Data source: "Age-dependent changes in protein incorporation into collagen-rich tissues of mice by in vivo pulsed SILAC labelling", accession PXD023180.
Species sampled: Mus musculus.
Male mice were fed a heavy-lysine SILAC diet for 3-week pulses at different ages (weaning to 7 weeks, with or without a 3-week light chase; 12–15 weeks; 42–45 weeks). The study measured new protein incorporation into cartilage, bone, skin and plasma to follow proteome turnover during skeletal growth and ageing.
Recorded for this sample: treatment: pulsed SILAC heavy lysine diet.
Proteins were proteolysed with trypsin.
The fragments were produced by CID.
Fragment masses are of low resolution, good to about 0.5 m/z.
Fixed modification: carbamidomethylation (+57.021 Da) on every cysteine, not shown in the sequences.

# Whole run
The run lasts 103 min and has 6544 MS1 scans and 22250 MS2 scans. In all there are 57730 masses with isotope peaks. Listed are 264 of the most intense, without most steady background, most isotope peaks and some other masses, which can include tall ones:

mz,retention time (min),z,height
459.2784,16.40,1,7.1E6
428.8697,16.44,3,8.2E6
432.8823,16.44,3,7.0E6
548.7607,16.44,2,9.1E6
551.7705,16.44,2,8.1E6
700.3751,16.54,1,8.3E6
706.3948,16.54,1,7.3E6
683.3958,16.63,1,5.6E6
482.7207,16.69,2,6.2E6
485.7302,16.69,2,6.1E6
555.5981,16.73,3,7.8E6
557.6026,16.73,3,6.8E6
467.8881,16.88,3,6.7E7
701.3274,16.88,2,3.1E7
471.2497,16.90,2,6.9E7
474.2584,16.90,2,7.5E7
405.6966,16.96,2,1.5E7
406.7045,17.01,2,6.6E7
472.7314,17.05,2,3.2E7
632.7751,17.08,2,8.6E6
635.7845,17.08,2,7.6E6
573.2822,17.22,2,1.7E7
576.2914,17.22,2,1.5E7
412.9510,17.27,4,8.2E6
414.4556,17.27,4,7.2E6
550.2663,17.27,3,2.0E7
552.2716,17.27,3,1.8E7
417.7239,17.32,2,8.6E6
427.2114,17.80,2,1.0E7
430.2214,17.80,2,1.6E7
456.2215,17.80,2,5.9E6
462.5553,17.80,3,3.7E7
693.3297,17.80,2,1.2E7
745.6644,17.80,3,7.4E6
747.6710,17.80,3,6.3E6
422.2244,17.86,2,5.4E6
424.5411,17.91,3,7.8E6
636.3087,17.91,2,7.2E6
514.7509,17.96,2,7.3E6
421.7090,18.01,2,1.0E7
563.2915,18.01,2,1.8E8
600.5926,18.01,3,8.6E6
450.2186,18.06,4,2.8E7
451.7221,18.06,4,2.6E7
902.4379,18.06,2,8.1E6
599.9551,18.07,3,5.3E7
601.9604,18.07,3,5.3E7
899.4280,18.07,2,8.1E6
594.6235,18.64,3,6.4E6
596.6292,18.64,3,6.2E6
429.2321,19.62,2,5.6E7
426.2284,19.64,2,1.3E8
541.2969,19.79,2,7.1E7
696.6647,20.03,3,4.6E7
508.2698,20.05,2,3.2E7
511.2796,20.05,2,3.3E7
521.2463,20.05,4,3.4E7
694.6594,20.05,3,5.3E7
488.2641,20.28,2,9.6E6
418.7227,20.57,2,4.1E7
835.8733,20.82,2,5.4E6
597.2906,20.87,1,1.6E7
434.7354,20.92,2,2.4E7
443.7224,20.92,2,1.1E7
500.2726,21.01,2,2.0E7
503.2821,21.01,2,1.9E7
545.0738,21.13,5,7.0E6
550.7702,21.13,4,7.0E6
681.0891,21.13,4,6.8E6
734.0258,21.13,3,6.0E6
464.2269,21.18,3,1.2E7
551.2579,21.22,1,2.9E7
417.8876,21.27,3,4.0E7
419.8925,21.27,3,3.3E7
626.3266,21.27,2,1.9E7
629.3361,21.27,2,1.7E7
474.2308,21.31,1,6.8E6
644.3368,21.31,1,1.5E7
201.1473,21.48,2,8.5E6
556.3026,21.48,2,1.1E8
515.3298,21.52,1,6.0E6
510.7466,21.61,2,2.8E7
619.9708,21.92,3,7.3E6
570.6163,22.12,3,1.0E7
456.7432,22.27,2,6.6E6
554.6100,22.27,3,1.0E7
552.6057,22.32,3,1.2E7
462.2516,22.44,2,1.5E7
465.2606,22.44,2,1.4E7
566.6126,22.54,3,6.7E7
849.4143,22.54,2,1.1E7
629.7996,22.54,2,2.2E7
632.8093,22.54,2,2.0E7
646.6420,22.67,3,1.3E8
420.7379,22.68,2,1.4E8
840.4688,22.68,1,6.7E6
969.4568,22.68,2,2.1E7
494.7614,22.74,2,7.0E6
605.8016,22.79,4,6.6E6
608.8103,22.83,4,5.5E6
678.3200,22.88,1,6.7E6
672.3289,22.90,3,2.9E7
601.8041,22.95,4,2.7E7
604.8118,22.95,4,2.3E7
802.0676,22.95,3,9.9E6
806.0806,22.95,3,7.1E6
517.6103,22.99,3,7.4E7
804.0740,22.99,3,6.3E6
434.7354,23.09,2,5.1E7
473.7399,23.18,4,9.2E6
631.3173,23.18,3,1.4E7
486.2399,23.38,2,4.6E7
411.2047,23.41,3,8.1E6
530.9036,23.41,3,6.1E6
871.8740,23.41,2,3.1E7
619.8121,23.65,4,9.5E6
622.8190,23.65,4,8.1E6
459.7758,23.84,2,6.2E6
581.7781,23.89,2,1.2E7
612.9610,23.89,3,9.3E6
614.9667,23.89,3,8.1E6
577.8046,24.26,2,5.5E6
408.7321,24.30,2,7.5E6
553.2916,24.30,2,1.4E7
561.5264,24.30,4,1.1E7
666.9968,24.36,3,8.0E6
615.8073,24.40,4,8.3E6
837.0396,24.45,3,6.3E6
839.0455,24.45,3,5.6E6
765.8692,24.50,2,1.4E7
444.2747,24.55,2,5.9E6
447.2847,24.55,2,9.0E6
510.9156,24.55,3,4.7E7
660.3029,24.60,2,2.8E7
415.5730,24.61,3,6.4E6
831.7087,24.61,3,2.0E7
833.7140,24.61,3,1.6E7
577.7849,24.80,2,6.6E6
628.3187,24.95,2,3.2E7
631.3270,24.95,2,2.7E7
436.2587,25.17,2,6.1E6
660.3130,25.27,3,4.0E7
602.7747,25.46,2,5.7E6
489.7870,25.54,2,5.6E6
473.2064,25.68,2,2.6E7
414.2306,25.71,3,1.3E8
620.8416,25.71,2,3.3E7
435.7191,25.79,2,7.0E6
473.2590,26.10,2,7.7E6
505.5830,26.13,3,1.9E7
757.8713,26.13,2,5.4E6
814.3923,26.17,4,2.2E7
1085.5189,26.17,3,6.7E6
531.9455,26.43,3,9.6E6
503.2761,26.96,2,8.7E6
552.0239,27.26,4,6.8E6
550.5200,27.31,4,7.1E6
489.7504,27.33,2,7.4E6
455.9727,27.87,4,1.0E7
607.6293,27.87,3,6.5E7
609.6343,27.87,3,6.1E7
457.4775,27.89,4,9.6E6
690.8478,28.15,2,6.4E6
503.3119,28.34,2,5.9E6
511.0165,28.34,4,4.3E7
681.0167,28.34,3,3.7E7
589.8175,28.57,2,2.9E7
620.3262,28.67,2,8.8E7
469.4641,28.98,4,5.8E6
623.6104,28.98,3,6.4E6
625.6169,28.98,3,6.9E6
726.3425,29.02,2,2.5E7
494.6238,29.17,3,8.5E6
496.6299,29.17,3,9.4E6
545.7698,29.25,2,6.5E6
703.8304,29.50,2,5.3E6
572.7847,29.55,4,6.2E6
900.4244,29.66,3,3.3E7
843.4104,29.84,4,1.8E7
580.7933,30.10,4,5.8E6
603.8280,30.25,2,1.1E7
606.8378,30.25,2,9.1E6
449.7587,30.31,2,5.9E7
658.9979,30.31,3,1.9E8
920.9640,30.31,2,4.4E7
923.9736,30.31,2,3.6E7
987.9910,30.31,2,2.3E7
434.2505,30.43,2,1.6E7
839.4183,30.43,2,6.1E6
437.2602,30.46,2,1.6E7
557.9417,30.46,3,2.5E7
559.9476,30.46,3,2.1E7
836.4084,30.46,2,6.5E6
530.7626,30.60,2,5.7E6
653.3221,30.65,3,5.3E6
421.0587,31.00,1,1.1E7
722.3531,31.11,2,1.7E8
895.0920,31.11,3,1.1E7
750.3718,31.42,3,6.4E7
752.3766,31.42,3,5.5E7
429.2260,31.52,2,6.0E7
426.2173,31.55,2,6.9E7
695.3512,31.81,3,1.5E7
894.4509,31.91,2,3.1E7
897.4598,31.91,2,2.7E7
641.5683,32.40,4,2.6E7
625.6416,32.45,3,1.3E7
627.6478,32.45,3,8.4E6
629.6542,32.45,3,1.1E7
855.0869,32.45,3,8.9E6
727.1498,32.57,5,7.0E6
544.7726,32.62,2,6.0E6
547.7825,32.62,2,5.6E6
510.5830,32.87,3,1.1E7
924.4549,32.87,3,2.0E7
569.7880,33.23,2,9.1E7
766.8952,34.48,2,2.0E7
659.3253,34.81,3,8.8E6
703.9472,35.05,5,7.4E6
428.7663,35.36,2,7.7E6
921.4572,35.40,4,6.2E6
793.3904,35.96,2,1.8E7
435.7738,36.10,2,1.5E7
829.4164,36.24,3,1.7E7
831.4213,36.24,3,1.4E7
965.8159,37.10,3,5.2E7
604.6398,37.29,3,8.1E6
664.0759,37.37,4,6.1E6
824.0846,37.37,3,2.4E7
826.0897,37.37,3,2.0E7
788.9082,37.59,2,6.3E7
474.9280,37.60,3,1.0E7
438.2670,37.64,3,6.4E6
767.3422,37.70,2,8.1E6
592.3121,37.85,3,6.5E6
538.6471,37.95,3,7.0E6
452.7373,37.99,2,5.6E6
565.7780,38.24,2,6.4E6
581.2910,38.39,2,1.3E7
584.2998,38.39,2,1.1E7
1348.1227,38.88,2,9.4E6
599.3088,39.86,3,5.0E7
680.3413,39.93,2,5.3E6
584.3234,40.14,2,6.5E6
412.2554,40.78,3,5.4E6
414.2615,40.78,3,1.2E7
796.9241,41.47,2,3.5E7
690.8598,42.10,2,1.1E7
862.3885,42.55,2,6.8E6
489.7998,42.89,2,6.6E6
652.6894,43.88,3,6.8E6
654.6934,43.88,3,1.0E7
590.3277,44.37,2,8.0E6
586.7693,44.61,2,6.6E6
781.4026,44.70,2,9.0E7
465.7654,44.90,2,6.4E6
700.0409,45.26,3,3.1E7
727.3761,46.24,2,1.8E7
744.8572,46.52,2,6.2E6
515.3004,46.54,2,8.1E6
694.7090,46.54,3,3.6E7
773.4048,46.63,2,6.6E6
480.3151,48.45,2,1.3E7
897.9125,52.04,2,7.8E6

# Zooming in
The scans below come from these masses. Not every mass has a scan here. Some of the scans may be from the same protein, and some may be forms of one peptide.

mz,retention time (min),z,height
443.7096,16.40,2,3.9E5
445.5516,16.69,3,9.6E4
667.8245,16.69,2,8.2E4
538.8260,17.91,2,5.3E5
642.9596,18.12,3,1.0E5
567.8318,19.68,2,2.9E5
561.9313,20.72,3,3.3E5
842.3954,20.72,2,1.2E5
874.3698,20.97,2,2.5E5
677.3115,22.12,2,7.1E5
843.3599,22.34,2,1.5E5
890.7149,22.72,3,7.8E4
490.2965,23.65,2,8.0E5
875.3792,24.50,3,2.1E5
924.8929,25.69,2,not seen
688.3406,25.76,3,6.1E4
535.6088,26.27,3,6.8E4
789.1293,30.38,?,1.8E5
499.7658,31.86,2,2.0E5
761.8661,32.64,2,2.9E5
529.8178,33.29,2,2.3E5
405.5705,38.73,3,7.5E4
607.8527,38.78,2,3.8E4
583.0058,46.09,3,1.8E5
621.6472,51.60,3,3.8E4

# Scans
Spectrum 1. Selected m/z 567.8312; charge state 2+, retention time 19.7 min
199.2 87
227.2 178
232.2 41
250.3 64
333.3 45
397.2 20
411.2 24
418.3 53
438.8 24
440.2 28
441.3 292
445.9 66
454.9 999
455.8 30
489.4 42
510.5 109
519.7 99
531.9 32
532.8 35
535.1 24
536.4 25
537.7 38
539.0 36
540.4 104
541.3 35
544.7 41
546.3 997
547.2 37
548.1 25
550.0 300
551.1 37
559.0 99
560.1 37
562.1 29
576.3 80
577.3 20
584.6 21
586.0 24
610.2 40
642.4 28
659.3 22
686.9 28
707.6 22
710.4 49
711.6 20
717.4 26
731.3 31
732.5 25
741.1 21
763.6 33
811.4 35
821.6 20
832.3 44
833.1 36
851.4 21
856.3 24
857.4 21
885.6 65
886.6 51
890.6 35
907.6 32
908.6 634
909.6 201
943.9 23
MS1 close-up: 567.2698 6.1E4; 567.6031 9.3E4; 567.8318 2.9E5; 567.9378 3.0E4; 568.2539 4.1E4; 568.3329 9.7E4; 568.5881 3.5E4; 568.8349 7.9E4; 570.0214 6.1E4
Fragment annotation:
- y2 +PK(+6), 250.3
- y4 +PA, 418.3
- y5 +A, 489.4
- y6 +S, 576.3
- y7 +K(+6), 710.4
- y9 +PT, 908.6
- y9²⁺, 454.9
- y10²⁺ +E, 519.7
- b2 +PE, 227.2
- b7, 717.4
- b9 +PA, 885.6
- y9-H2O, 890.6
- y10-H2O²⁺, 510.5
- a2, 199.2
- precursor-H2O²⁺, 559.0
- y6 isotope, 577.3
- y7 isotope, 711.6
- y9 isotope, 909.6
Candidate sequences:
- PEPTK(+6)SAPAPK(+6) (confidence 99%)
From: Histone H2B type 1-M (H2bc14, P10854)

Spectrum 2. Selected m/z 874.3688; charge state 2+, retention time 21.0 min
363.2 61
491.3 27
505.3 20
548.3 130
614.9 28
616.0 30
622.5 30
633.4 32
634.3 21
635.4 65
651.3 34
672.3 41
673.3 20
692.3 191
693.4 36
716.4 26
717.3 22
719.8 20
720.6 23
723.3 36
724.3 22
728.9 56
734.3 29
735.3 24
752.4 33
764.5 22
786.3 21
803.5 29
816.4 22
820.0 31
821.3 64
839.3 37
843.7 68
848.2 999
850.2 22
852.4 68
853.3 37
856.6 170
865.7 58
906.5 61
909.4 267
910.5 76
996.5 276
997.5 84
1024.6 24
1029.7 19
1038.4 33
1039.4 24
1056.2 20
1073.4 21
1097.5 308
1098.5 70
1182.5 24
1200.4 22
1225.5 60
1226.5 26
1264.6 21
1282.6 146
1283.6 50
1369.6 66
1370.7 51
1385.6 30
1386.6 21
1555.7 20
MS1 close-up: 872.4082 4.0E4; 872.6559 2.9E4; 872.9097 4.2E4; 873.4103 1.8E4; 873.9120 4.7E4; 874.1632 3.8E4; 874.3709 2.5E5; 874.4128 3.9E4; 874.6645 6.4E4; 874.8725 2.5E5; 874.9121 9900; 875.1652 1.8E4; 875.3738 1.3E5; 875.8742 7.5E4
Fragment annotation:
- y3 +STR, 363.2
- y4 +Q, 491.3
- y5 +G, 548.3
- y6 +S, 635.4
- y7 +G, 692.3
- y8 +C, 852.4
- y9 +G, 909.4
- y10 +S, 996.5
- y11 +T, 1097.5
- y12 +Q, 1225.5
- y13 +G, 1282.6
- y14 +S, 1369.6
- y15²⁺ +S, 728.9
- y16²⁺ +A, 764.5
- b7, 651.3
- b8 +T, 752.4
- b9 +S, 839.3
- b13, 1200.4
- b15 +GQ, 1385.6
- y13-H2O, 1264.6
- b6-H2O, 505.3
- b8-H2O, 734.3
- b9-H2O, 821.3
- b11-H2O, 1038.4
- b13-H2O, 1182.5
- b17-H2O, 1555.7
- y7 isotope, 693.4
- y8 isotope, 853.3
- y9 isotope, 910.5
- y10 isotope, 997.5
- y11 isotope, 1098.5
- y12 isotope, 1226.5
- y13 isotope, 1283.6
- y14 isotope, 1370.7
- b15 isotope, 1386.6
Candidate sequences:
- YGASSGQTSGCGSGQSTR (confidence 99%)
From: Hornerin (Hrnr, Q8VHD8)

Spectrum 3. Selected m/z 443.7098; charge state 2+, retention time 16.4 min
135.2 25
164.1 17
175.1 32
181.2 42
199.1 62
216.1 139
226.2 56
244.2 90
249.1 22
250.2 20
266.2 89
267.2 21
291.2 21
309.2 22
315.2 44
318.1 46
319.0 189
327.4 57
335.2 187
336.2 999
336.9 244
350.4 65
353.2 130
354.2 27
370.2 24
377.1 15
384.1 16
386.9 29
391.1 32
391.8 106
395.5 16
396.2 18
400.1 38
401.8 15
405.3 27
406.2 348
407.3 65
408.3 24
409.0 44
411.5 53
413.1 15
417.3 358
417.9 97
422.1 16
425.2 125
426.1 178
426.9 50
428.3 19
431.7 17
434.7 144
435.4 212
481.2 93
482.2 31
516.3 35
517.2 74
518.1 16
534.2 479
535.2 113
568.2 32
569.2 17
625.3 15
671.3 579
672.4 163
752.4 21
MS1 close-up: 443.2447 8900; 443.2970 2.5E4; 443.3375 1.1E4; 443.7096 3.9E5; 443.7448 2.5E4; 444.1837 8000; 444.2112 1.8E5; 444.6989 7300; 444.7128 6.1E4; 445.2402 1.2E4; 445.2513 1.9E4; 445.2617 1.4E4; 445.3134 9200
Fragment annotation:
- y1 +R, 175.1
- y4 +SGS, 406.2
- y5 +Q, 534.2
- y6 +H, 671.3
- b2 +SQ, 216.1
- b3 +H, 353.2
- b4 +Q, 481.2
- b5 +S, 568.2
- b6 +G, 625.3
- y2-H2O, 244.2
- y5-H2O, 516.3
- y5-NH3, 517.2
- b2-NH3, 199.1
- b3-H2O, 335.2
- y6²⁺ or b3-NH3, 336.2
- precursor-H2O²⁺, 434.7
- b3 isotope, 354.2
- y4 isotope, 407.3
- b4 isotope, 482.2
- y5-NH3 isotope, 518.1
- y5 isotope, 535.2
- y6 isotope, 672.4
Candidate sequences:
- SQHQSGSR (confidence 99%)
From: Hornerin (Hrnr, Q8VHD8)

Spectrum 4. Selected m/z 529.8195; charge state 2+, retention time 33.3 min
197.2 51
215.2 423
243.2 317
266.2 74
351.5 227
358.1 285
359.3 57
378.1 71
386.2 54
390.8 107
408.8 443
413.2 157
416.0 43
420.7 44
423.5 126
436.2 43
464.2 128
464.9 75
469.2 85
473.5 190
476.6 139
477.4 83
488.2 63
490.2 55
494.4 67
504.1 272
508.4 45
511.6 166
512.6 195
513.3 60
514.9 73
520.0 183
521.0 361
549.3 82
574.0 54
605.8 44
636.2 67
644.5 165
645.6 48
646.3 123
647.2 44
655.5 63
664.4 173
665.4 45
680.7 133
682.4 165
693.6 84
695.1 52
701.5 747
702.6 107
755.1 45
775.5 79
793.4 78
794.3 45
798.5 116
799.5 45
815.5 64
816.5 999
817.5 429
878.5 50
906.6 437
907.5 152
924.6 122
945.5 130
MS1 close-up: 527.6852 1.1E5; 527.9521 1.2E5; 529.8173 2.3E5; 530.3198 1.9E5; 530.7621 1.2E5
Fragment annotation:
- y2 +LK(+6), 266.2
- y3 +F, 413.2
- y5 +PK(+6), 644.5
- y6 +G, 701.5
- y6²⁺, 351.5
- y7 +D, 816.5
- y7²⁺, 408.8
- y8 +E, 945.5
- y8²⁺, 473.5
- b2 +LE, 243.2
- b3 +D, 358.1
- b6 +GPK(+6), 646.3
- b7 +F, 793.4
- b8 +L, 906.6
- y7-H2O, 798.5
- b5-H2O, 494.4
- b7-H2O, 775.5
- a2, 215.2
- a8, 878.5
- precursor-H2O²⁺, 521.0
- b3 isotope, 359.3
- y5 isotope, 645.6
- b6 isotope, 647.2
- y6 isotope, 702.6
- b7 isotope, 794.3
- y7 isotope, 817.5
- b8 isotope, 907.5
Candidate sequences:
- LEDGPK(+6)FLK(+6) (confidence 99%)
From: Elongation factor 1-alpha 1 (Eef1a1, P10126)

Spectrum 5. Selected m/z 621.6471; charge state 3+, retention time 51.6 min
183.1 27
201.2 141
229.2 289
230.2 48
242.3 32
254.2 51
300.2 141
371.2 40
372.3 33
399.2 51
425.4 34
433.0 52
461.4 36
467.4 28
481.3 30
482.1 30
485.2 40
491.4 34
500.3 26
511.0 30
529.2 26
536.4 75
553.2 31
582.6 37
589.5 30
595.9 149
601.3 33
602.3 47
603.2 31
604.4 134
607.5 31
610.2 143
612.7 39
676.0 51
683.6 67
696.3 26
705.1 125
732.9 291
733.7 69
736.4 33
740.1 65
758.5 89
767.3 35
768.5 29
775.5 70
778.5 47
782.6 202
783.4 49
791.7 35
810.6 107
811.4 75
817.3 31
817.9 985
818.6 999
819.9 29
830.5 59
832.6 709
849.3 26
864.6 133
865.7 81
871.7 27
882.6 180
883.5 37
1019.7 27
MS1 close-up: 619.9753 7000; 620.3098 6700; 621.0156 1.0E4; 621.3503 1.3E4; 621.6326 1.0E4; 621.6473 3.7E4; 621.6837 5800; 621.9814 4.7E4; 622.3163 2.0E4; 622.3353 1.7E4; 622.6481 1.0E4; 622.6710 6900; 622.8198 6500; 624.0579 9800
Fragment annotation:
- y2 +TK(+6), 254.2
- y6, 736.4
- y7 +I, 849.3
- y11²⁺, 610.2
- y12²⁺ +M, 676.0
- y13²⁺ +N, 732.9
- y14²⁺ +V, 782.6
- y15²⁺ +A, 817.9
- y16²⁺ +E, 882.6
- b2 +VE, 229.2
- b3 +A, 300.2
- b4 +V, 399.2
- a2, 201.2
Candidate sequences:
- VEAVNMAEGIIHDTETK(+6) (confidence 99%)
From: Stress-70 protein, mitochondrial (Hspa9, P38647)

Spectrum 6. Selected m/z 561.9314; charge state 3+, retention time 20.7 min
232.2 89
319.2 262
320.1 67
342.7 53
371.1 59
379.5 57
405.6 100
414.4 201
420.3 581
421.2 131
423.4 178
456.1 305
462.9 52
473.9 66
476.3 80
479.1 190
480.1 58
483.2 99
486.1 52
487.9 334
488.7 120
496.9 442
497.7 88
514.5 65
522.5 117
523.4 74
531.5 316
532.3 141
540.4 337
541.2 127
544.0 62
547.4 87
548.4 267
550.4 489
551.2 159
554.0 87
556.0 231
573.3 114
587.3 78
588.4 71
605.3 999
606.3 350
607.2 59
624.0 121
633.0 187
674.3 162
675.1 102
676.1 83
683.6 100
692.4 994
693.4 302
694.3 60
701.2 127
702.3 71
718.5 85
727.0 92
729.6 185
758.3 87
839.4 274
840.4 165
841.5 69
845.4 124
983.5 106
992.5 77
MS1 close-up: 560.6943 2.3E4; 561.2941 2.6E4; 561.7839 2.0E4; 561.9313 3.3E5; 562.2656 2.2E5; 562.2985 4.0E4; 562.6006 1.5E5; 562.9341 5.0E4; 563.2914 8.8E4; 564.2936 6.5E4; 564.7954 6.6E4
Fragment annotation:
- y2 +GR, 232.2
- y3 +S, 319.2
- y4 +T, 420.3
- y5 +Q, 548.4
- y6 +G, 605.3
- y7 +S, 692.4
- y8 +F, 839.4
- y10 +GS, 983.5
- b6, 573.3
- b7 +Q, 701.2
- b8 +G, 758.3
- b9 +S, 845.4
- b9²⁺, 423.4
- b10 +F, 992.5
- b10²⁺, 496.9
- b11²⁺ +S, 540.4
- b13²⁺ +GQ, 633.0
- b14²⁺ +T, 683.6
- b15²⁺ +S, 727.0
- y6-H2O, 587.3
- b9-H2O²⁺, 414.4
- b10-H2O²⁺, 487.9
- b11-H2O²⁺, 531.5
- b13-H2O²⁺, 624.0
- y7-H2O or b14-H2O²⁺, 674.3
- y4 isotope, 421.2
- y6 isotope, 606.3
- y7 isotope, 693.4
- b7 isotope, 702.3
- y8 isotope, 840.4
Candidate sequences:
- SSRGGQQGSFSGQTSGR (confidence 99%)
From: Hornerin (Hrnr, Q8VHD8)

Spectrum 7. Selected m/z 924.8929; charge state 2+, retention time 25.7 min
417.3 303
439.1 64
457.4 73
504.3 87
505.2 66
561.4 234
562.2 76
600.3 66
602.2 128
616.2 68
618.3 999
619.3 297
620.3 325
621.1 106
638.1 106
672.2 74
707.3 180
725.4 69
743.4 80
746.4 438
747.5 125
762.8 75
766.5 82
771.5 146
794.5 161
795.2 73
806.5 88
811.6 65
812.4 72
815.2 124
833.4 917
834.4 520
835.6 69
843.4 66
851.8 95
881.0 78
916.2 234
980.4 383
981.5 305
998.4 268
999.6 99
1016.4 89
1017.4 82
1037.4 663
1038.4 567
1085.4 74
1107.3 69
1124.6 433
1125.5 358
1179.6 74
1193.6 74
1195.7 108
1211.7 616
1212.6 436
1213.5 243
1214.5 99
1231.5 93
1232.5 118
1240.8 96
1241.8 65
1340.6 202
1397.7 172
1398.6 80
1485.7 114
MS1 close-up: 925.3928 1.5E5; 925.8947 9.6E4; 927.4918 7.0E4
Fragment annotation:
- y4, 417.3
- y5 +S, 504.3
- y6 +G, 561.4
- y7 +G, 618.3
- y8 +Q, 746.4
- y9 +S, 833.4
- y10 +F, 980.4
- y11 +G, 1037.4
- y12 +S, 1124.6
- y13 +S, 1211.7
- y14 +E, 1340.6
- y15 +G, 1397.7
- y17²⁺ +GS, 771.5
- y18²⁺ +S, 815.2
- y19²⁺ +G, 843.4
- b8, 725.4
- b9 +S, 812.4
- b11 +GF, 1016.4
- b13 +SQ, 1231.5
- y7-H2O, 600.3
- y13-H2O, 1193.6
- b7-H2O, 620.3
- b8-H2O, 707.3
- b9-H2O, 794.5
- b11-H2O, 998.4
- b12-H2O, 1085.4
- precursor-H2O²⁺, 916.2
- y6 isotope, 562.2
- y7 isotope, 619.3
- b7-H2O isotope, 621.1
- y8 isotope, 747.5
- y9 isotope, 834.4
- y10 isotope, 981.5
- y12 isotope, 1125.5
- y13 isotope, 1212.6
- y15 isotope, 1398.6
Candidate sequences:
- YGSGSGESSGFSQGGSGQGR (confidence 99%)
From: Hornerin (Hrnr, Q8VHD8)

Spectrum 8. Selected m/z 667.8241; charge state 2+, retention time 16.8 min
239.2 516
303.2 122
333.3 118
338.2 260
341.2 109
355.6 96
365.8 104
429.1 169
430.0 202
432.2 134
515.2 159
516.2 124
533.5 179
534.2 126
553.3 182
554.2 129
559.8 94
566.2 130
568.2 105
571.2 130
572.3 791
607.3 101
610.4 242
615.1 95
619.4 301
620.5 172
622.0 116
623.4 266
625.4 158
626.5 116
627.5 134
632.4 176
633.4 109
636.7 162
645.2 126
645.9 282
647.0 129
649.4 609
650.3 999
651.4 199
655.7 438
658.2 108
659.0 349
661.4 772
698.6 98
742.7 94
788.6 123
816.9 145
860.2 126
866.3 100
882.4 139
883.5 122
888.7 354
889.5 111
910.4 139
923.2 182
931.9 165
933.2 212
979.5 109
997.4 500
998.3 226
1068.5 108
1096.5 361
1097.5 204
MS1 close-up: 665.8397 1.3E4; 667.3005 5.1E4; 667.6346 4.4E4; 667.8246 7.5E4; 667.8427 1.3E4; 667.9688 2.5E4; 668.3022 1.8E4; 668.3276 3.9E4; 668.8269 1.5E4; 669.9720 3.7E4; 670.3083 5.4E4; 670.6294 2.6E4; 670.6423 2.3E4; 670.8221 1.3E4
Fragment annotation:
- y6, 572.3
- y10, 910.4
- y11 +S, 997.4
- y12 +V, 1096.5
- b2 +TH, 239.2
- b3 +V, 338.2
- precursor-H2O²⁺, 659.0
- y11 isotope, 998.3
- y12 isotope, 1097.5
Candidate sequences:
- THVSGSGHSSSTGK(+6) (confidence 60%)
From: Hornerin (Hrnr, Q8VHD8), if the peptide is right

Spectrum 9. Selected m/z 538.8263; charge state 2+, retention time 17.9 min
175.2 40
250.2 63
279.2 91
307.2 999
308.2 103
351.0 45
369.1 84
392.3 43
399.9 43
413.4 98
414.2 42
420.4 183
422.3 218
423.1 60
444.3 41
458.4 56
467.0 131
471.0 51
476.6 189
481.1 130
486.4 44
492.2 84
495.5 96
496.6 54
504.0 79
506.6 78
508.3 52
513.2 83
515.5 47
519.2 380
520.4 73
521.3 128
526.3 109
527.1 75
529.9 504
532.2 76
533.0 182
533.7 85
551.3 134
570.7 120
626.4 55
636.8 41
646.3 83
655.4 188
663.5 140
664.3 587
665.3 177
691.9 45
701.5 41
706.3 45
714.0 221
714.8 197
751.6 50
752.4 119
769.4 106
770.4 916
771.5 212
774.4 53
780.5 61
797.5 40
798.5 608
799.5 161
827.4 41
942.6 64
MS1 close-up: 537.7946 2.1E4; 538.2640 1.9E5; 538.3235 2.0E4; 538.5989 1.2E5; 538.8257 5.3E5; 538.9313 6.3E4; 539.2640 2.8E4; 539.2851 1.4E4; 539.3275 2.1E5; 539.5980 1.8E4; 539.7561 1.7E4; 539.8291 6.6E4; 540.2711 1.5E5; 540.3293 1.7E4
Fragment annotation:
- y2 +PK(+6), 250.2
- y3 +G, 307.2
- y4 +D, 422.3
- y5 +E, 551.3
- y6 +L, 664.3
- y7 +K(+6), 798.5
- y7²⁺, 399.9
- y8²⁺ +K(+6), 467.0
- y9²⁺ +G, 495.5
- b3 +SGK(+6), 279.2
- b4 +K(+6), 413.4
- b5 +L, 526.3
- b6 +E, 655.4
- b7 +D, 770.4
- b8 +G, 827.4
- y7-H2O, 780.5
- b5-H2O, 508.3
- b7-H2O, 752.4
- precursor-H2O²⁺, 529.9
- y6 isotope, 665.3
- b7 isotope, 771.5
- y7 isotope, 799.5
Candidate sequences:
- SGK(+6)K(+6)LEDGPK(+6) (confidence 99%)
From: Elongation factor 1-alpha 1 (Eef1a1, P10126)

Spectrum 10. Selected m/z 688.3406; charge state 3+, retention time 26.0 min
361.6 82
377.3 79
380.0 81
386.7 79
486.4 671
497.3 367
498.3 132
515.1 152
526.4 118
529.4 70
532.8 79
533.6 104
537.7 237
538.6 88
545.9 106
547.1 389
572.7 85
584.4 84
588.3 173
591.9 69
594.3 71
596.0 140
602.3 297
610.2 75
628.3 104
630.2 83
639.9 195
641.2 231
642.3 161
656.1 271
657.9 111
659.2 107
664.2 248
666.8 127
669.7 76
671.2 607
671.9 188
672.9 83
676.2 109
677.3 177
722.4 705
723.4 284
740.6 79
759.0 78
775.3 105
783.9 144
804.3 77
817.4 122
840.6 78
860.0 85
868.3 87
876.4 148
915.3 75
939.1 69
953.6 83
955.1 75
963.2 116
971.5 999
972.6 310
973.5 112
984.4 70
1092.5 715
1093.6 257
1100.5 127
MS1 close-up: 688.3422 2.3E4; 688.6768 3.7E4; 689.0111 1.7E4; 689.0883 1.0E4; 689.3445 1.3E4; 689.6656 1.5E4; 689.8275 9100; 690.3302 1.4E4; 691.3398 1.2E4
Fragment annotation:
- y6, 602.3
- y8 +QS, 817.4
- y10 +PG, 971.5
- y10²⁺, 486.4
- y11 +E, 1100.5
- y14²⁺ +PGS, 671.2
- y16²⁺ +PQ, 783.9
- b5, 497.3
- b7 +PQ, 722.4
- b9 +PG, 876.4
- b11 +SE, 1092.5
- b11²⁺, 547.1
- b5 isotope, 498.3
- b7 isotope, 723.4
- y10 isotope, 972.6
- b11 isotope, 1093.6
Candidate sequences:
- K(+6)ASGFPQPGSEPGQSSSSSTK(+6) (confidence 90%)
From: a variant or close relative of Hornerin (Hrnr, Q8VHD8)

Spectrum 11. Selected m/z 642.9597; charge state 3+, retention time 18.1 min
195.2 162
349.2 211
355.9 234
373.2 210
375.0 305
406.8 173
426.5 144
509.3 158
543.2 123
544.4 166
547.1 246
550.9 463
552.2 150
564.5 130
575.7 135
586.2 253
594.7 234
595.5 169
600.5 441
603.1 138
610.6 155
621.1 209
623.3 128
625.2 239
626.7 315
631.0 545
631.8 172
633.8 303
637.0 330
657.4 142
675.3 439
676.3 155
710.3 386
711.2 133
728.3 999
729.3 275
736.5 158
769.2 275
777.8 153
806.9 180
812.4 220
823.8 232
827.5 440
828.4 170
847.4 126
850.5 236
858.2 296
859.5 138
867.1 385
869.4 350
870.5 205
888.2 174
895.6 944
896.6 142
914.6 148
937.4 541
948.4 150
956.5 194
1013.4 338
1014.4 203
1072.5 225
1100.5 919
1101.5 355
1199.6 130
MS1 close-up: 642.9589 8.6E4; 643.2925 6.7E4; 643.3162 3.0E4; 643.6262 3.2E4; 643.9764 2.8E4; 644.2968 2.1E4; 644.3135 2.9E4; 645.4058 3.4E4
Fragment annotation:
- y3 +YGK(+6), 373.2
- y6 +SNT, 675.3
- y7 +H, 812.4
- y7²⁺, 406.8
- y8 +G, 869.4
- y9 +S, 956.5
- y10 +G, 1013.4
- y11 +S, 1100.5
- y11²⁺, 550.9
- y12 +V, 1199.6
- y12²⁺, 600.5
- y16²⁺, 736.5
- y19²⁺ +SSS, 867.1
- y20²⁺ +G, 895.6
- b2 +HG, 195.2
- b9, 728.3
- b15²⁺, 626.7
- b18²⁺ +SNT, 777.8
- b19²⁺ +Y, 859.5
- b20²⁺ +G, 888.2
- b7-H2O, 552.2
- b19-H2O²⁺, 850.5
- b8 or y6-H2O, 657.4
- precursor-H2O³⁺, 637.0
- y6 isotope, 676.3
- b9 isotope, 729.3
- y8 isotope, 870.5
- y10 isotope, 1014.4
- y11 isotope, 1101.5
Candidate sequences:
- HGSSSGGSAVSGSGHSNTYGK(+6) (confidence 99%)
From: Hornerin (Hrnr, Q8VHD8)

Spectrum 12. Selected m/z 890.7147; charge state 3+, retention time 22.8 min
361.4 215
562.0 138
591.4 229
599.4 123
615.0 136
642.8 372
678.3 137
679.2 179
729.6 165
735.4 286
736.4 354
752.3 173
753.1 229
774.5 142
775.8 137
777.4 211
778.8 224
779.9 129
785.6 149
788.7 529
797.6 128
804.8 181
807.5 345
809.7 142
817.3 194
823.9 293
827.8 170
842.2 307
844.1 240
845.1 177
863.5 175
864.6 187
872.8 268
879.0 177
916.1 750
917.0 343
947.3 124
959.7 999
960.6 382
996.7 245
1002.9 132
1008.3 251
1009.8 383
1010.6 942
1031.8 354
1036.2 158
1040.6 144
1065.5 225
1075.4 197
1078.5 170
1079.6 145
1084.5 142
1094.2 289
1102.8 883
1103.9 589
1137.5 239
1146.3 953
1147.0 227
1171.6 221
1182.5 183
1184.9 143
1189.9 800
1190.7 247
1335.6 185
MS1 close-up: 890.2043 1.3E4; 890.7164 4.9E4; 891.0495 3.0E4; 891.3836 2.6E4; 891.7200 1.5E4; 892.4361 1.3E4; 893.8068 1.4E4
Fragment annotation:
- y6, 591.4
- y8 +GE, 777.4
- y11²⁺ +TRY, 599.4
- y12²⁺ +S, 642.8
- y16²⁺, 807.5
- y18²⁺ +GC, 916.1
- y19²⁺ +S, 959.7
- y20²⁺ +T, 1009.8
- y22²⁺ +GQ, 1102.8
- y23²⁺ +S, 1146.3
- y24²⁺ +S, 1189.9
- y25³⁺ +A, 817.3
- b8, 752.3
- b19²⁺, 947.3
- y10-H2O, 1078.5
- y10-H2O isotope, 1079.6
Candidate sequences:
- YGASSGQTSGCGSGQSTRYGEQGSGSR selected as M+1 (confidence 99%)
From: Hornerin (Hrnr, Q8VHD8)

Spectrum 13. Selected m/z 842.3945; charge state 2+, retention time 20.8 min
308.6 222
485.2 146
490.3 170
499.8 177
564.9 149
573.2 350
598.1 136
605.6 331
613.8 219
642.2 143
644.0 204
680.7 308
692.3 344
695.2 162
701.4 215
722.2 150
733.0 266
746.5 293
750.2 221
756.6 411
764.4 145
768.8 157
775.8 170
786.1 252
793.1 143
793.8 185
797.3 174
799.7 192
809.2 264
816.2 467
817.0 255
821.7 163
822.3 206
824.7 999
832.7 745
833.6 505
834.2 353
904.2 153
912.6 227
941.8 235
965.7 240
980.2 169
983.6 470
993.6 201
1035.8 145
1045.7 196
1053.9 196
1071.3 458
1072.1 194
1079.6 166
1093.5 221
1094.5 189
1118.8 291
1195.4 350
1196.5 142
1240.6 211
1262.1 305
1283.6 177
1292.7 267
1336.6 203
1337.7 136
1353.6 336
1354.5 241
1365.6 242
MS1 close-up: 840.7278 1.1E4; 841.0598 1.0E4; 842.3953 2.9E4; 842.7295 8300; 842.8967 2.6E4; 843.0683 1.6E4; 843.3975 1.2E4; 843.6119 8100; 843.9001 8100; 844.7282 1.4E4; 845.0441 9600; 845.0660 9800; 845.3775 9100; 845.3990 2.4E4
Same neutral mass as scan 6, in a different charge state and at about the same time. Shared peaks include that scan's b6, b7, y7 and y10.
Fragment annotation:
- y7, 692.3
- y10 +GSF, 983.6
- y14, 1353.6
- b6, 573.2
- b7 +Q, 701.4
- b11, 1079.6
- b14 +GQT, 1365.6
- y11-H2O, 1093.5
- y14-NH3, 1336.6
- precursor-NH3²⁺, 834.2
- y14-NH3 isotope, 1337.7
- y14 isotope, 1354.5
Candidate sequences:
- SSRGGQQGSFSGQTSGR (confidence 90%)
From: Hornerin (Hrnr, Q8VHD8)

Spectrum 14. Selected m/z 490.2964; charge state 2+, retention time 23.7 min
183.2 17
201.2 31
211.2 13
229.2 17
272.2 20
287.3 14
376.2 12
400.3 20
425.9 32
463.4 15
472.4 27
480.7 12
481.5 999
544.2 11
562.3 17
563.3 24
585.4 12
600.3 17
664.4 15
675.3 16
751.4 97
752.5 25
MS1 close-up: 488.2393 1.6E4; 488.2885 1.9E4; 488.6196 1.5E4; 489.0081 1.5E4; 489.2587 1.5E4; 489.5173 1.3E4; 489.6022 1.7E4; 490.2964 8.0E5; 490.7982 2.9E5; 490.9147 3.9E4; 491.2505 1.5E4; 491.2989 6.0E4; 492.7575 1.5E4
Fragment annotation:
- y2 +K(+6)K(+6), 287.3
- y3 +I, 400.3
- y4 +Y, 563.3
- y6 +ST, 751.4
- y7²⁺ +V, 425.9
- a2, 201.2
- precursor-H2O²⁺, 481.5
- y6 isotope, 752.5
Candidate sequences:
- EVSTYIK(+6)K(+6) (confidence 99%)
From: Elongation factor 1-alpha 1 (Eef1a1, P10126)

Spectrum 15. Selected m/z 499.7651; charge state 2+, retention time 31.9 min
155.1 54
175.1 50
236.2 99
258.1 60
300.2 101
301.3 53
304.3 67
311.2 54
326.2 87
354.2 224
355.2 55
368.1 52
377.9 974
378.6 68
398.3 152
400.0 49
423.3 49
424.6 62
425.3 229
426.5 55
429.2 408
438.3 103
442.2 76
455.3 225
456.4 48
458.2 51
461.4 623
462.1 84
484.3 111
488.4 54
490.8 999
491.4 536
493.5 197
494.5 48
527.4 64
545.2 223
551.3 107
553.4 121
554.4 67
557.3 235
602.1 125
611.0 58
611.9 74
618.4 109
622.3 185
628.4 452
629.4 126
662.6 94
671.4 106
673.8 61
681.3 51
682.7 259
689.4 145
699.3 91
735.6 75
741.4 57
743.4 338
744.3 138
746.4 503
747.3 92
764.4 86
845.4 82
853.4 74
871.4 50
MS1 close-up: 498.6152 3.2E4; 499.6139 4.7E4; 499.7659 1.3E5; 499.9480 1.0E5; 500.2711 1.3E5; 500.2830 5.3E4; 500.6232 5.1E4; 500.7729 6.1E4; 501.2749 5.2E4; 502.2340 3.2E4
Fragment annotation:
- y2 +FK(+6), 300.2
- y3 +E, 429.2
- y4 +Q, 557.3
- y5 +A, 628.4
- y6 +I, 741.4
- b2 +QE, 258.1
- b4 +IA, 442.2
- b6 +QE, 699.3
- y7-NH3, 853.4
- b3-NH3, 354.2
- b4-NH3, 425.3
- b6-H2O, 681.3
- precursor-H2O²⁺, 490.8
- b3-NH3 isotope, 355.2
- y5 isotope, 629.4
Candidate sequences:
- QEIAQEFK(+6) (confidence 99%)
From: Annexin A5 (Anxa5, P48036)

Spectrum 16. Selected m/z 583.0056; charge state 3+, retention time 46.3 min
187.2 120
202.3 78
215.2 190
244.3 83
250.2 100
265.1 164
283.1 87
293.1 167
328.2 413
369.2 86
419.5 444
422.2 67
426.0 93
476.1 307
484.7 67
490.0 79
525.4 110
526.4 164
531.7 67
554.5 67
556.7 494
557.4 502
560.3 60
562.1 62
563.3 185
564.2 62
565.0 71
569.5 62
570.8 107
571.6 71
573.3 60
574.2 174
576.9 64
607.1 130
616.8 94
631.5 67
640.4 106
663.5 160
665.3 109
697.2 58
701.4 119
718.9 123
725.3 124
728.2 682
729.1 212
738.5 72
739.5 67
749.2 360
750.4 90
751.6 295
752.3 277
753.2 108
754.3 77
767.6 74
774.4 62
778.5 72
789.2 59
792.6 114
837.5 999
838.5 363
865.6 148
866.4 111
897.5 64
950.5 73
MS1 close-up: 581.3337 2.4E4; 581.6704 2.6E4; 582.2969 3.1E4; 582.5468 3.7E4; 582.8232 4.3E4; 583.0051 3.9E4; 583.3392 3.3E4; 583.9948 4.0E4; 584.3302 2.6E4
Against scan 14, this peptide measures about 767.42 Da heavier. The peaks in common include that scan's y4, y6 and y7²⁺.
Fragment annotation:
- y4, 563.3
- y6 +ST, 751.6
- y7²⁺ +V, 426.0
- y9²⁺ +K(+6)E, 557.4
- y10²⁺ +V, 607.1
- y11²⁺ +I, 663.5
- y12²⁺ +E, 728.2
- y13²⁺ +E, 792.6
- b2 +YE, 293.1
- b3 +E, 422.2
- b7, 897.5
- b11-H2O²⁺, 665.3
- a2, 265.1
- y4 isotope, 564.2
Candidate sequences:
- YEEIVK(+6)EVSTYIK(+6)K(+6) (confidence 99%)
From: Elongation factor 1-alpha 1 (Eef1a1, P10126)

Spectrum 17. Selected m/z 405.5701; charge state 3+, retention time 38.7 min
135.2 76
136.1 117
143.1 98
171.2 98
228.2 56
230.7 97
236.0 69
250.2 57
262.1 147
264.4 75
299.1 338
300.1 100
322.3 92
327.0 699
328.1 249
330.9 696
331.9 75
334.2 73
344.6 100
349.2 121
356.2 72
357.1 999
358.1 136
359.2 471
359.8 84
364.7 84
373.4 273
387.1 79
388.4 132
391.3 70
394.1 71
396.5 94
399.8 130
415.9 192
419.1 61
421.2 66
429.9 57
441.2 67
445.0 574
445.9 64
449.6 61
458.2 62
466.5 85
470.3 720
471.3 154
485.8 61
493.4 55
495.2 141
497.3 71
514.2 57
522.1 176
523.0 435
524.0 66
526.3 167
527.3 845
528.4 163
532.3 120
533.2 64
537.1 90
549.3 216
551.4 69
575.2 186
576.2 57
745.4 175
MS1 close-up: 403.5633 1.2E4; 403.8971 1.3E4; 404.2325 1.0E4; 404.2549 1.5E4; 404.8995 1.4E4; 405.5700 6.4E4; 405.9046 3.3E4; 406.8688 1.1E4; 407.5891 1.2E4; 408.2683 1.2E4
Fragment annotation:
- y2 +FK(+6), 300.1
- y3 +G, 357.1
- y4 +L, 470.3
- y5 +G, 527.3
- y5²⁺, 264.4
- y8²⁺ +K(+6)NI, 445.0
- y9²⁺ +Y, 526.3
- b2 +YY, 327.0
- b4 +K(+6)N, 575.2
- b5²⁺ +I, 344.6
- b6 +G, 745.4
- b6²⁺, 373.4
- b7²⁺ +L, 429.9
- b8²⁺ +G, 458.2
- y1-H2O, 135.2
- a2, 299.1
- precursor-H2O³⁺, 399.8
- y3 isotope, 358.1
- y4 isotope, 471.3
- y5 isotope, 528.4
- b4 isotope, 576.2
Candidate sequences:
- YYK(+6)NIGLGFK(+6) (confidence 99%)
From: Small ribosomal subunit protein uS17 (Rps11, P62281)

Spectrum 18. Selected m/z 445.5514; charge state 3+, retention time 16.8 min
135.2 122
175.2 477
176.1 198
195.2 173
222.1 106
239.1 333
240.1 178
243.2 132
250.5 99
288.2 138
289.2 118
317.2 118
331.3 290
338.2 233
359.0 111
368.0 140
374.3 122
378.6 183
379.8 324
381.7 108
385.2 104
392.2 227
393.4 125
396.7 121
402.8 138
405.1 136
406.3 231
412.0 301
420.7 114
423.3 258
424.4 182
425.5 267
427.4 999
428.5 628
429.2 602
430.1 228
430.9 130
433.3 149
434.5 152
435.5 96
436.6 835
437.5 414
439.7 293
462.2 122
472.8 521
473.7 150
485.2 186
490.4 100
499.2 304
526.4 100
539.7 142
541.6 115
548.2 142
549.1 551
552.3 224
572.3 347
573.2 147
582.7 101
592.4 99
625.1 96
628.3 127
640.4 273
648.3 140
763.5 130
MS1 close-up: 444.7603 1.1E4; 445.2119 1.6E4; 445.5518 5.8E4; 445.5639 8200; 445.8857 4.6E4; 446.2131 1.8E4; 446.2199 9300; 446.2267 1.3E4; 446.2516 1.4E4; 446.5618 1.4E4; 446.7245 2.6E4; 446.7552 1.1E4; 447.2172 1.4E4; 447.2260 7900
Fragment annotation:
- y5, 485.2
- y6 +S, 572.3
- y9²⁺ +SGH, 427.4
- y11²⁺ +SG, 499.2
- y12²⁺ +V, 549.1
- y13³⁺ +H, 412.0
- b2 +TH, 239.1
- b3 +V, 338.2
- y6 isotope, 573.2
Candidate sequences:
- THVSGSGHSSSTGK(+6) (confidence 55%)
From: Hornerin (Hrnr, Q8VHD8), if the peptide is right

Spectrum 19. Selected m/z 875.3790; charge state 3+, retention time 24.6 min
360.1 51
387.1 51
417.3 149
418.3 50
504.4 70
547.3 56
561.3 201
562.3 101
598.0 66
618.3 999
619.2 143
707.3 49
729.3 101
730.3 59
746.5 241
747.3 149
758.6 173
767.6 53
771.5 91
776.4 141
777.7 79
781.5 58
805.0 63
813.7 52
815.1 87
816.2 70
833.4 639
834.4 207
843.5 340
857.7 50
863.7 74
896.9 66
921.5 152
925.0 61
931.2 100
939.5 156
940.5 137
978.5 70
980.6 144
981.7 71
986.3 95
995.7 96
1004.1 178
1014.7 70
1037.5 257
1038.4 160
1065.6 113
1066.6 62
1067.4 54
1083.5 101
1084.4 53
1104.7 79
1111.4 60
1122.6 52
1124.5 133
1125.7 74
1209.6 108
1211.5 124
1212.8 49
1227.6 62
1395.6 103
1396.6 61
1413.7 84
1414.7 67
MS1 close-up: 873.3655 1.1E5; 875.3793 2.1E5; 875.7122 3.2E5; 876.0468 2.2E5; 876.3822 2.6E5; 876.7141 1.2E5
Compared with scan 7, this peptide measures about 775.34 Da heavier. The peaks in common include that scan's y9, y10, y11, y12, y13, y17²⁺, y18²⁺ and y19²⁺.
Fragment annotation:
- y4, 417.3
- y6 +GS, 561.3
- y7 +G, 618.3
- y8 +Q, 746.5
- y9 +S, 833.4
- y10 +F, 980.6
- y11 +G, 1037.5
- y12 +S, 1124.5
- y13 +S, 1211.5
- y17²⁺, 771.5
- y18²⁺ +S, 815.1
- y19²⁺ +G, 843.5
- y20²⁺ +Y, 925.0
- b7, 776.4
- b8 +Y, 939.5
- b10 +GS, 1083.5
- b12 +GS, 1227.6
- b14 +GE, 1413.7
- b14²⁺, 707.3
- b20²⁺, 1004.1
- b23²⁺ +GGS, 1104.7
- y8-NH3, 729.3
- b8-H2O, 921.5
- b9-H2O, 978.5
- b10-H2O, 1065.6
- b11-H2O, 1122.6
- b12-H2O, 1209.6
- b14-H2O, 1395.6
- y4 isotope, 418.3
- y6 isotope, 562.3
- y7 isotope, 619.2
- y8-NH3 isotope, 730.3
- y8 isotope, 747.3
- y9 isotope, 834.4
- y10 isotope, 981.7
- y11 isotope, 1038.4
- b10 isotope, 1084.4
- y12 isotope, 1125.7
- b14 isotope, 1414.7
Candidate sequences:
- ESSTSQRYGSGSGESSGFSQGGSGQGR (confidence 99%)
From: Hornerin (Hrnr, Q8VHD8)

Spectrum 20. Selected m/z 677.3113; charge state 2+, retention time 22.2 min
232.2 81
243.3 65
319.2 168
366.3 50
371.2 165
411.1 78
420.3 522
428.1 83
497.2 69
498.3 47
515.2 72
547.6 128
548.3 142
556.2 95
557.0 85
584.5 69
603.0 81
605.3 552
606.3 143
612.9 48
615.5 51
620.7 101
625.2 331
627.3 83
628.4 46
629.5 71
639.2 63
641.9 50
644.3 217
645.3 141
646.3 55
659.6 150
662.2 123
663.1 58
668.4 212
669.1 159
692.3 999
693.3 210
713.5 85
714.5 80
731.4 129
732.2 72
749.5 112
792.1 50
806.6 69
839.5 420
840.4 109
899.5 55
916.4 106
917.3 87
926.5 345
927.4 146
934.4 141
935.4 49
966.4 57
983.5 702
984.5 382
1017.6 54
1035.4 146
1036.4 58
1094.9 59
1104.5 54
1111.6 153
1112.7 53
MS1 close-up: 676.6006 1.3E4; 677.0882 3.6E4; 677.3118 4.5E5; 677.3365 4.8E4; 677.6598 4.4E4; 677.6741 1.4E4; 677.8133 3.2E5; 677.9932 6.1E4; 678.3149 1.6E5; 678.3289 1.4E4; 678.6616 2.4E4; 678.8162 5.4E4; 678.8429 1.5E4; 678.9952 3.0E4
Compared with scan 6, the neutral mass is about 330.16 Da lighter. Recurring here: scan 6's y2, y3, y4, y5, y6, y7, y8 and y10. Shifted by that mass: scan 6's b6 to 243.3 (b3 here), b7 to 371.2 (b4 here), b8 to 428.1 (b5 here), b9 to 515.2 (b6 here).
Fragment annotation:
- y2 +GR, 232.2
- y3 +S, 319.2
- y4 +T, 420.3
- y5 +Q, 548.3
- y6 +G, 605.3
- y7 +S, 692.3
- y8 +F, 839.5
- y9 +S, 926.5
- y10 +G, 983.5
- y11 +Q, 1111.6
- y11²⁺, 556.2
- b3 +GGQ, 243.3
- b4 +Q, 371.2
- b5 +G, 428.1
- b6 +S, 515.2
- b8 +FS, 749.5
- b10 +GQ, 934.4
- b11 +T, 1035.4
- y10-NH3, 966.4
- b5-NH3, 411.1
- b6-H2O, 497.2
- b7-H2O, 644.3
- b8-H2O, 731.4
- b10-H2O, 916.4
- b11-H2O, 1017.6
- b12-H2O, 1104.5
- precursor-H2O²⁺, 668.4
- y6 isotope, 606.3
- y7 isotope, 693.3
- b8-H2O isotope, 732.2
- y8 isotope, 840.4
- y9 isotope, 927.4
- b10 isotope, 935.4
- y10 isotope, 984.5
- b11 isotope, 1036.4
- y11 isotope, 1112.7
Candidate sequences:
- GGQQGSFSGQTSGR (confidence 99%)
From: Hornerin (Hrnr, Q8VHD8)

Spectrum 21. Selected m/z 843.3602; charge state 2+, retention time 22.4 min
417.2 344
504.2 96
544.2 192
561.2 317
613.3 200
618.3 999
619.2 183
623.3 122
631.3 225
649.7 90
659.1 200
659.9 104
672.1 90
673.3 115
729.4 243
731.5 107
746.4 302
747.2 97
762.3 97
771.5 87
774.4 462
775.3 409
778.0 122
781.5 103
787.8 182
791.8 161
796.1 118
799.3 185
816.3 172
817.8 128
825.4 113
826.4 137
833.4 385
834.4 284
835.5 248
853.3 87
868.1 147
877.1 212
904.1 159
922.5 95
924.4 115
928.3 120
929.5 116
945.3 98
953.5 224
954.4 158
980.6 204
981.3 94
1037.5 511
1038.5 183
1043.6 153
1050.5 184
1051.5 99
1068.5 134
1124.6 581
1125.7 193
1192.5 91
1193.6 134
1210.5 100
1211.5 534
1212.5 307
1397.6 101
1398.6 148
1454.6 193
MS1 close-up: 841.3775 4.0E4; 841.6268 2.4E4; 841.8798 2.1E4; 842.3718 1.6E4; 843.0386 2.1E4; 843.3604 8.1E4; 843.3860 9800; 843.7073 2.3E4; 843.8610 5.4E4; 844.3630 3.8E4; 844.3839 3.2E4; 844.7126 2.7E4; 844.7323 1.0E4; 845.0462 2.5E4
Against scan 7, the neutral mass is about 163.07 Da lighter. Shared peaks include scan 7's y8, y9, y10, y11, y12, y13, y15 and y17²⁺. Shifted by that mass: scan 7's b11 to 853.3 (b10 here), b13 to 1068.5 (b12 here).
Fragment annotation:
- y4, 417.2
- y5 +S, 504.2
- y6 +G, 561.2
- y7 +G, 618.3
- y8 +Q, 746.4
- y9 +S, 833.4
- y10 +F, 980.6
- y11 +G, 1037.5
- y12 +S, 1124.6
- y13 +S, 1211.5
- y15 +GE, 1397.6
- y17²⁺ +GS, 771.5
- b10, 853.3
- b12 +SQ, 1068.5
- b17, 1454.6
- y13-H2O, 1193.6
- b7-H2O, 544.2
- b8-H2O, 631.3
- b12-H2O, 1050.5
- a10, 825.4
- y7 isotope, 619.2
- y11 isotope, 1038.5
- b12-H2O isotope, 1051.5
- y12 isotope, 1125.7
- y13 isotope, 1212.5
Candidate sequences:
- GSGSGESSGFSQGGSGQGR (confidence 99%)
From: Hornerin (Hrnr, Q8VHD8)

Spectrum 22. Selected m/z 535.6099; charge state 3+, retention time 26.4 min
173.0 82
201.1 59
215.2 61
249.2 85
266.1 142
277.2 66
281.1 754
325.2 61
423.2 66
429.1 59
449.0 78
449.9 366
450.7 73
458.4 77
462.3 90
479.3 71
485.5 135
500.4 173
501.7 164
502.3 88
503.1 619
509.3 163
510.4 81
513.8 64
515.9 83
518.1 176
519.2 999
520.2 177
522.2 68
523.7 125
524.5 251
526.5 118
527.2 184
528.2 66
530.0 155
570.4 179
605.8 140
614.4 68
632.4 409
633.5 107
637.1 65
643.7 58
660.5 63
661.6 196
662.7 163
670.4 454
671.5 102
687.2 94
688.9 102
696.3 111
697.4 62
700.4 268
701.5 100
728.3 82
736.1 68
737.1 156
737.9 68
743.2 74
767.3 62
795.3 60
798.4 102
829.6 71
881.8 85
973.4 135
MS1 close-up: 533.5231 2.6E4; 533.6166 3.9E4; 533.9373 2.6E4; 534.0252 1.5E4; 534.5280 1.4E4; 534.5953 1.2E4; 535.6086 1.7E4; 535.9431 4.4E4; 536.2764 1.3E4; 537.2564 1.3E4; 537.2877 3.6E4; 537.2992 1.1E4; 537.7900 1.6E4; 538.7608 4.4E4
Fragment annotation:
- y3 +TAK(+6), 325.2
- y4 +H, 462.3
- y5 +G, 519.2
- y6 +L, 632.4
- y7 +Y, 795.3
- y11²⁺, 605.8
- y12²⁺ +E, 670.4
- b2 +MK(+6), 266.1
- b6, 696.3
- b8 +NY, 973.4
- y5-NH3, 502.3
- y6-H2O, 614.4
- y5 isotope, 520.2
- y6 isotope, 633.5
- b6 isotope, 697.4
Candidate sequences:
- MK(+6)ETAENYLGHTAK(+6) (confidence 99%)
From: Stress-70 protein, mitochondrial (Hspa9, P38647)

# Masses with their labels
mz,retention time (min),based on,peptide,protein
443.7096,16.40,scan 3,SQHQSGSR,Hrnr
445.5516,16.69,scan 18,THVSGSGHSSSTGK(+6) (uncertain),"Hrnr, if the peptide is right"
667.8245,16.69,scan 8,THVSGSGHSSSTGK(+6) (uncertain),"Hrnr, if the peptide is right"
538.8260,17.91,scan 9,SGK(+6)K(+6)LEDGPK(+6),Eef1a1
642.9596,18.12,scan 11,HGSSSGGSAVSGSGHSNTYGK(+6),Hrnr
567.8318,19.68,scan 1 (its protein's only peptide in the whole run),PEPTK(+6)SAPAPK(+6),H2bc14 (rests on one peptide)
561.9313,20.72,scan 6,SSRGGQQGSFSGQTSGR,Hrnr
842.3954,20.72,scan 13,SSRGGQQGSFSGQTSGR,Hrnr
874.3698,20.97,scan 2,YGASSGQTSGCGSGQSTR,Hrnr
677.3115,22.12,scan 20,GGQQGSFSGQTSGR,Hrnr
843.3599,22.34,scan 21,GSGSGESSGFSQGGSGQGR,Hrnr
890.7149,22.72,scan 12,YGASSGQTSGCGSGQSTRYGEQGSGSR selected as M+1,Hrnr
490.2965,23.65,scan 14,EVSTYIK(+6)K(+6),Eef1a1
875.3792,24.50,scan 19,ESSTSQRYGSGSGESSGFSQGGSGQGR,Hrnr
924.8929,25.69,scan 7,YGSGSGESSGFSQGGSGQGR,Hrnr
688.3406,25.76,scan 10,K(+6)ASGFPQPGSEPGQSSSSSTK(+6),a variant or close relative of Hrnr
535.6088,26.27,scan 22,MK(+6)ETAENYLGHTAK(+6),Hspa9
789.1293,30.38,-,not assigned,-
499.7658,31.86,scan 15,QEIAQEFK(+6),Anxa5
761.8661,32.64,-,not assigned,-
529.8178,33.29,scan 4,LEDGPK(+6)FLK(+6),Eef1a1
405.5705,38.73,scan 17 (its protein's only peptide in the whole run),YYK(+6)NIGLGFK(+6),Rps11 (rests on one peptide)
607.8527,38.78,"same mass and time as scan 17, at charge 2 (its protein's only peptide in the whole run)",YYK(+6)NIGLGFK(+6),Rps11 (rests on one peptide)
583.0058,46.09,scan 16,YEEIVK(+6)EVSTYIK(+6)K(+6),Eef1a1
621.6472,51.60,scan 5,VEAVNMAEGIIHDTETK(+6),Hspa9

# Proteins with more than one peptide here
- Scans 2, 3, 6, 7, 10, 11, 12, 13, 19, 20 and 21: 10 peptides of Hornerin (Hrnr, Q8VHD8) or of its close relatives. Scans 8 and 18 may belong here too.
- Scans 4, 9, 14 and 16: 4 peptides of Elongation factor 1-alpha 1 (Eef1a1, P10126). These scans cover residues 167-180 and 383-395 of its 462 residues.
- Scans 5 and 22: 2 peptides of Stress-70 protein, mitochondrial (Hspa9, P38647). These scans cover residues 174-187 and 579-595 of its 679 residues.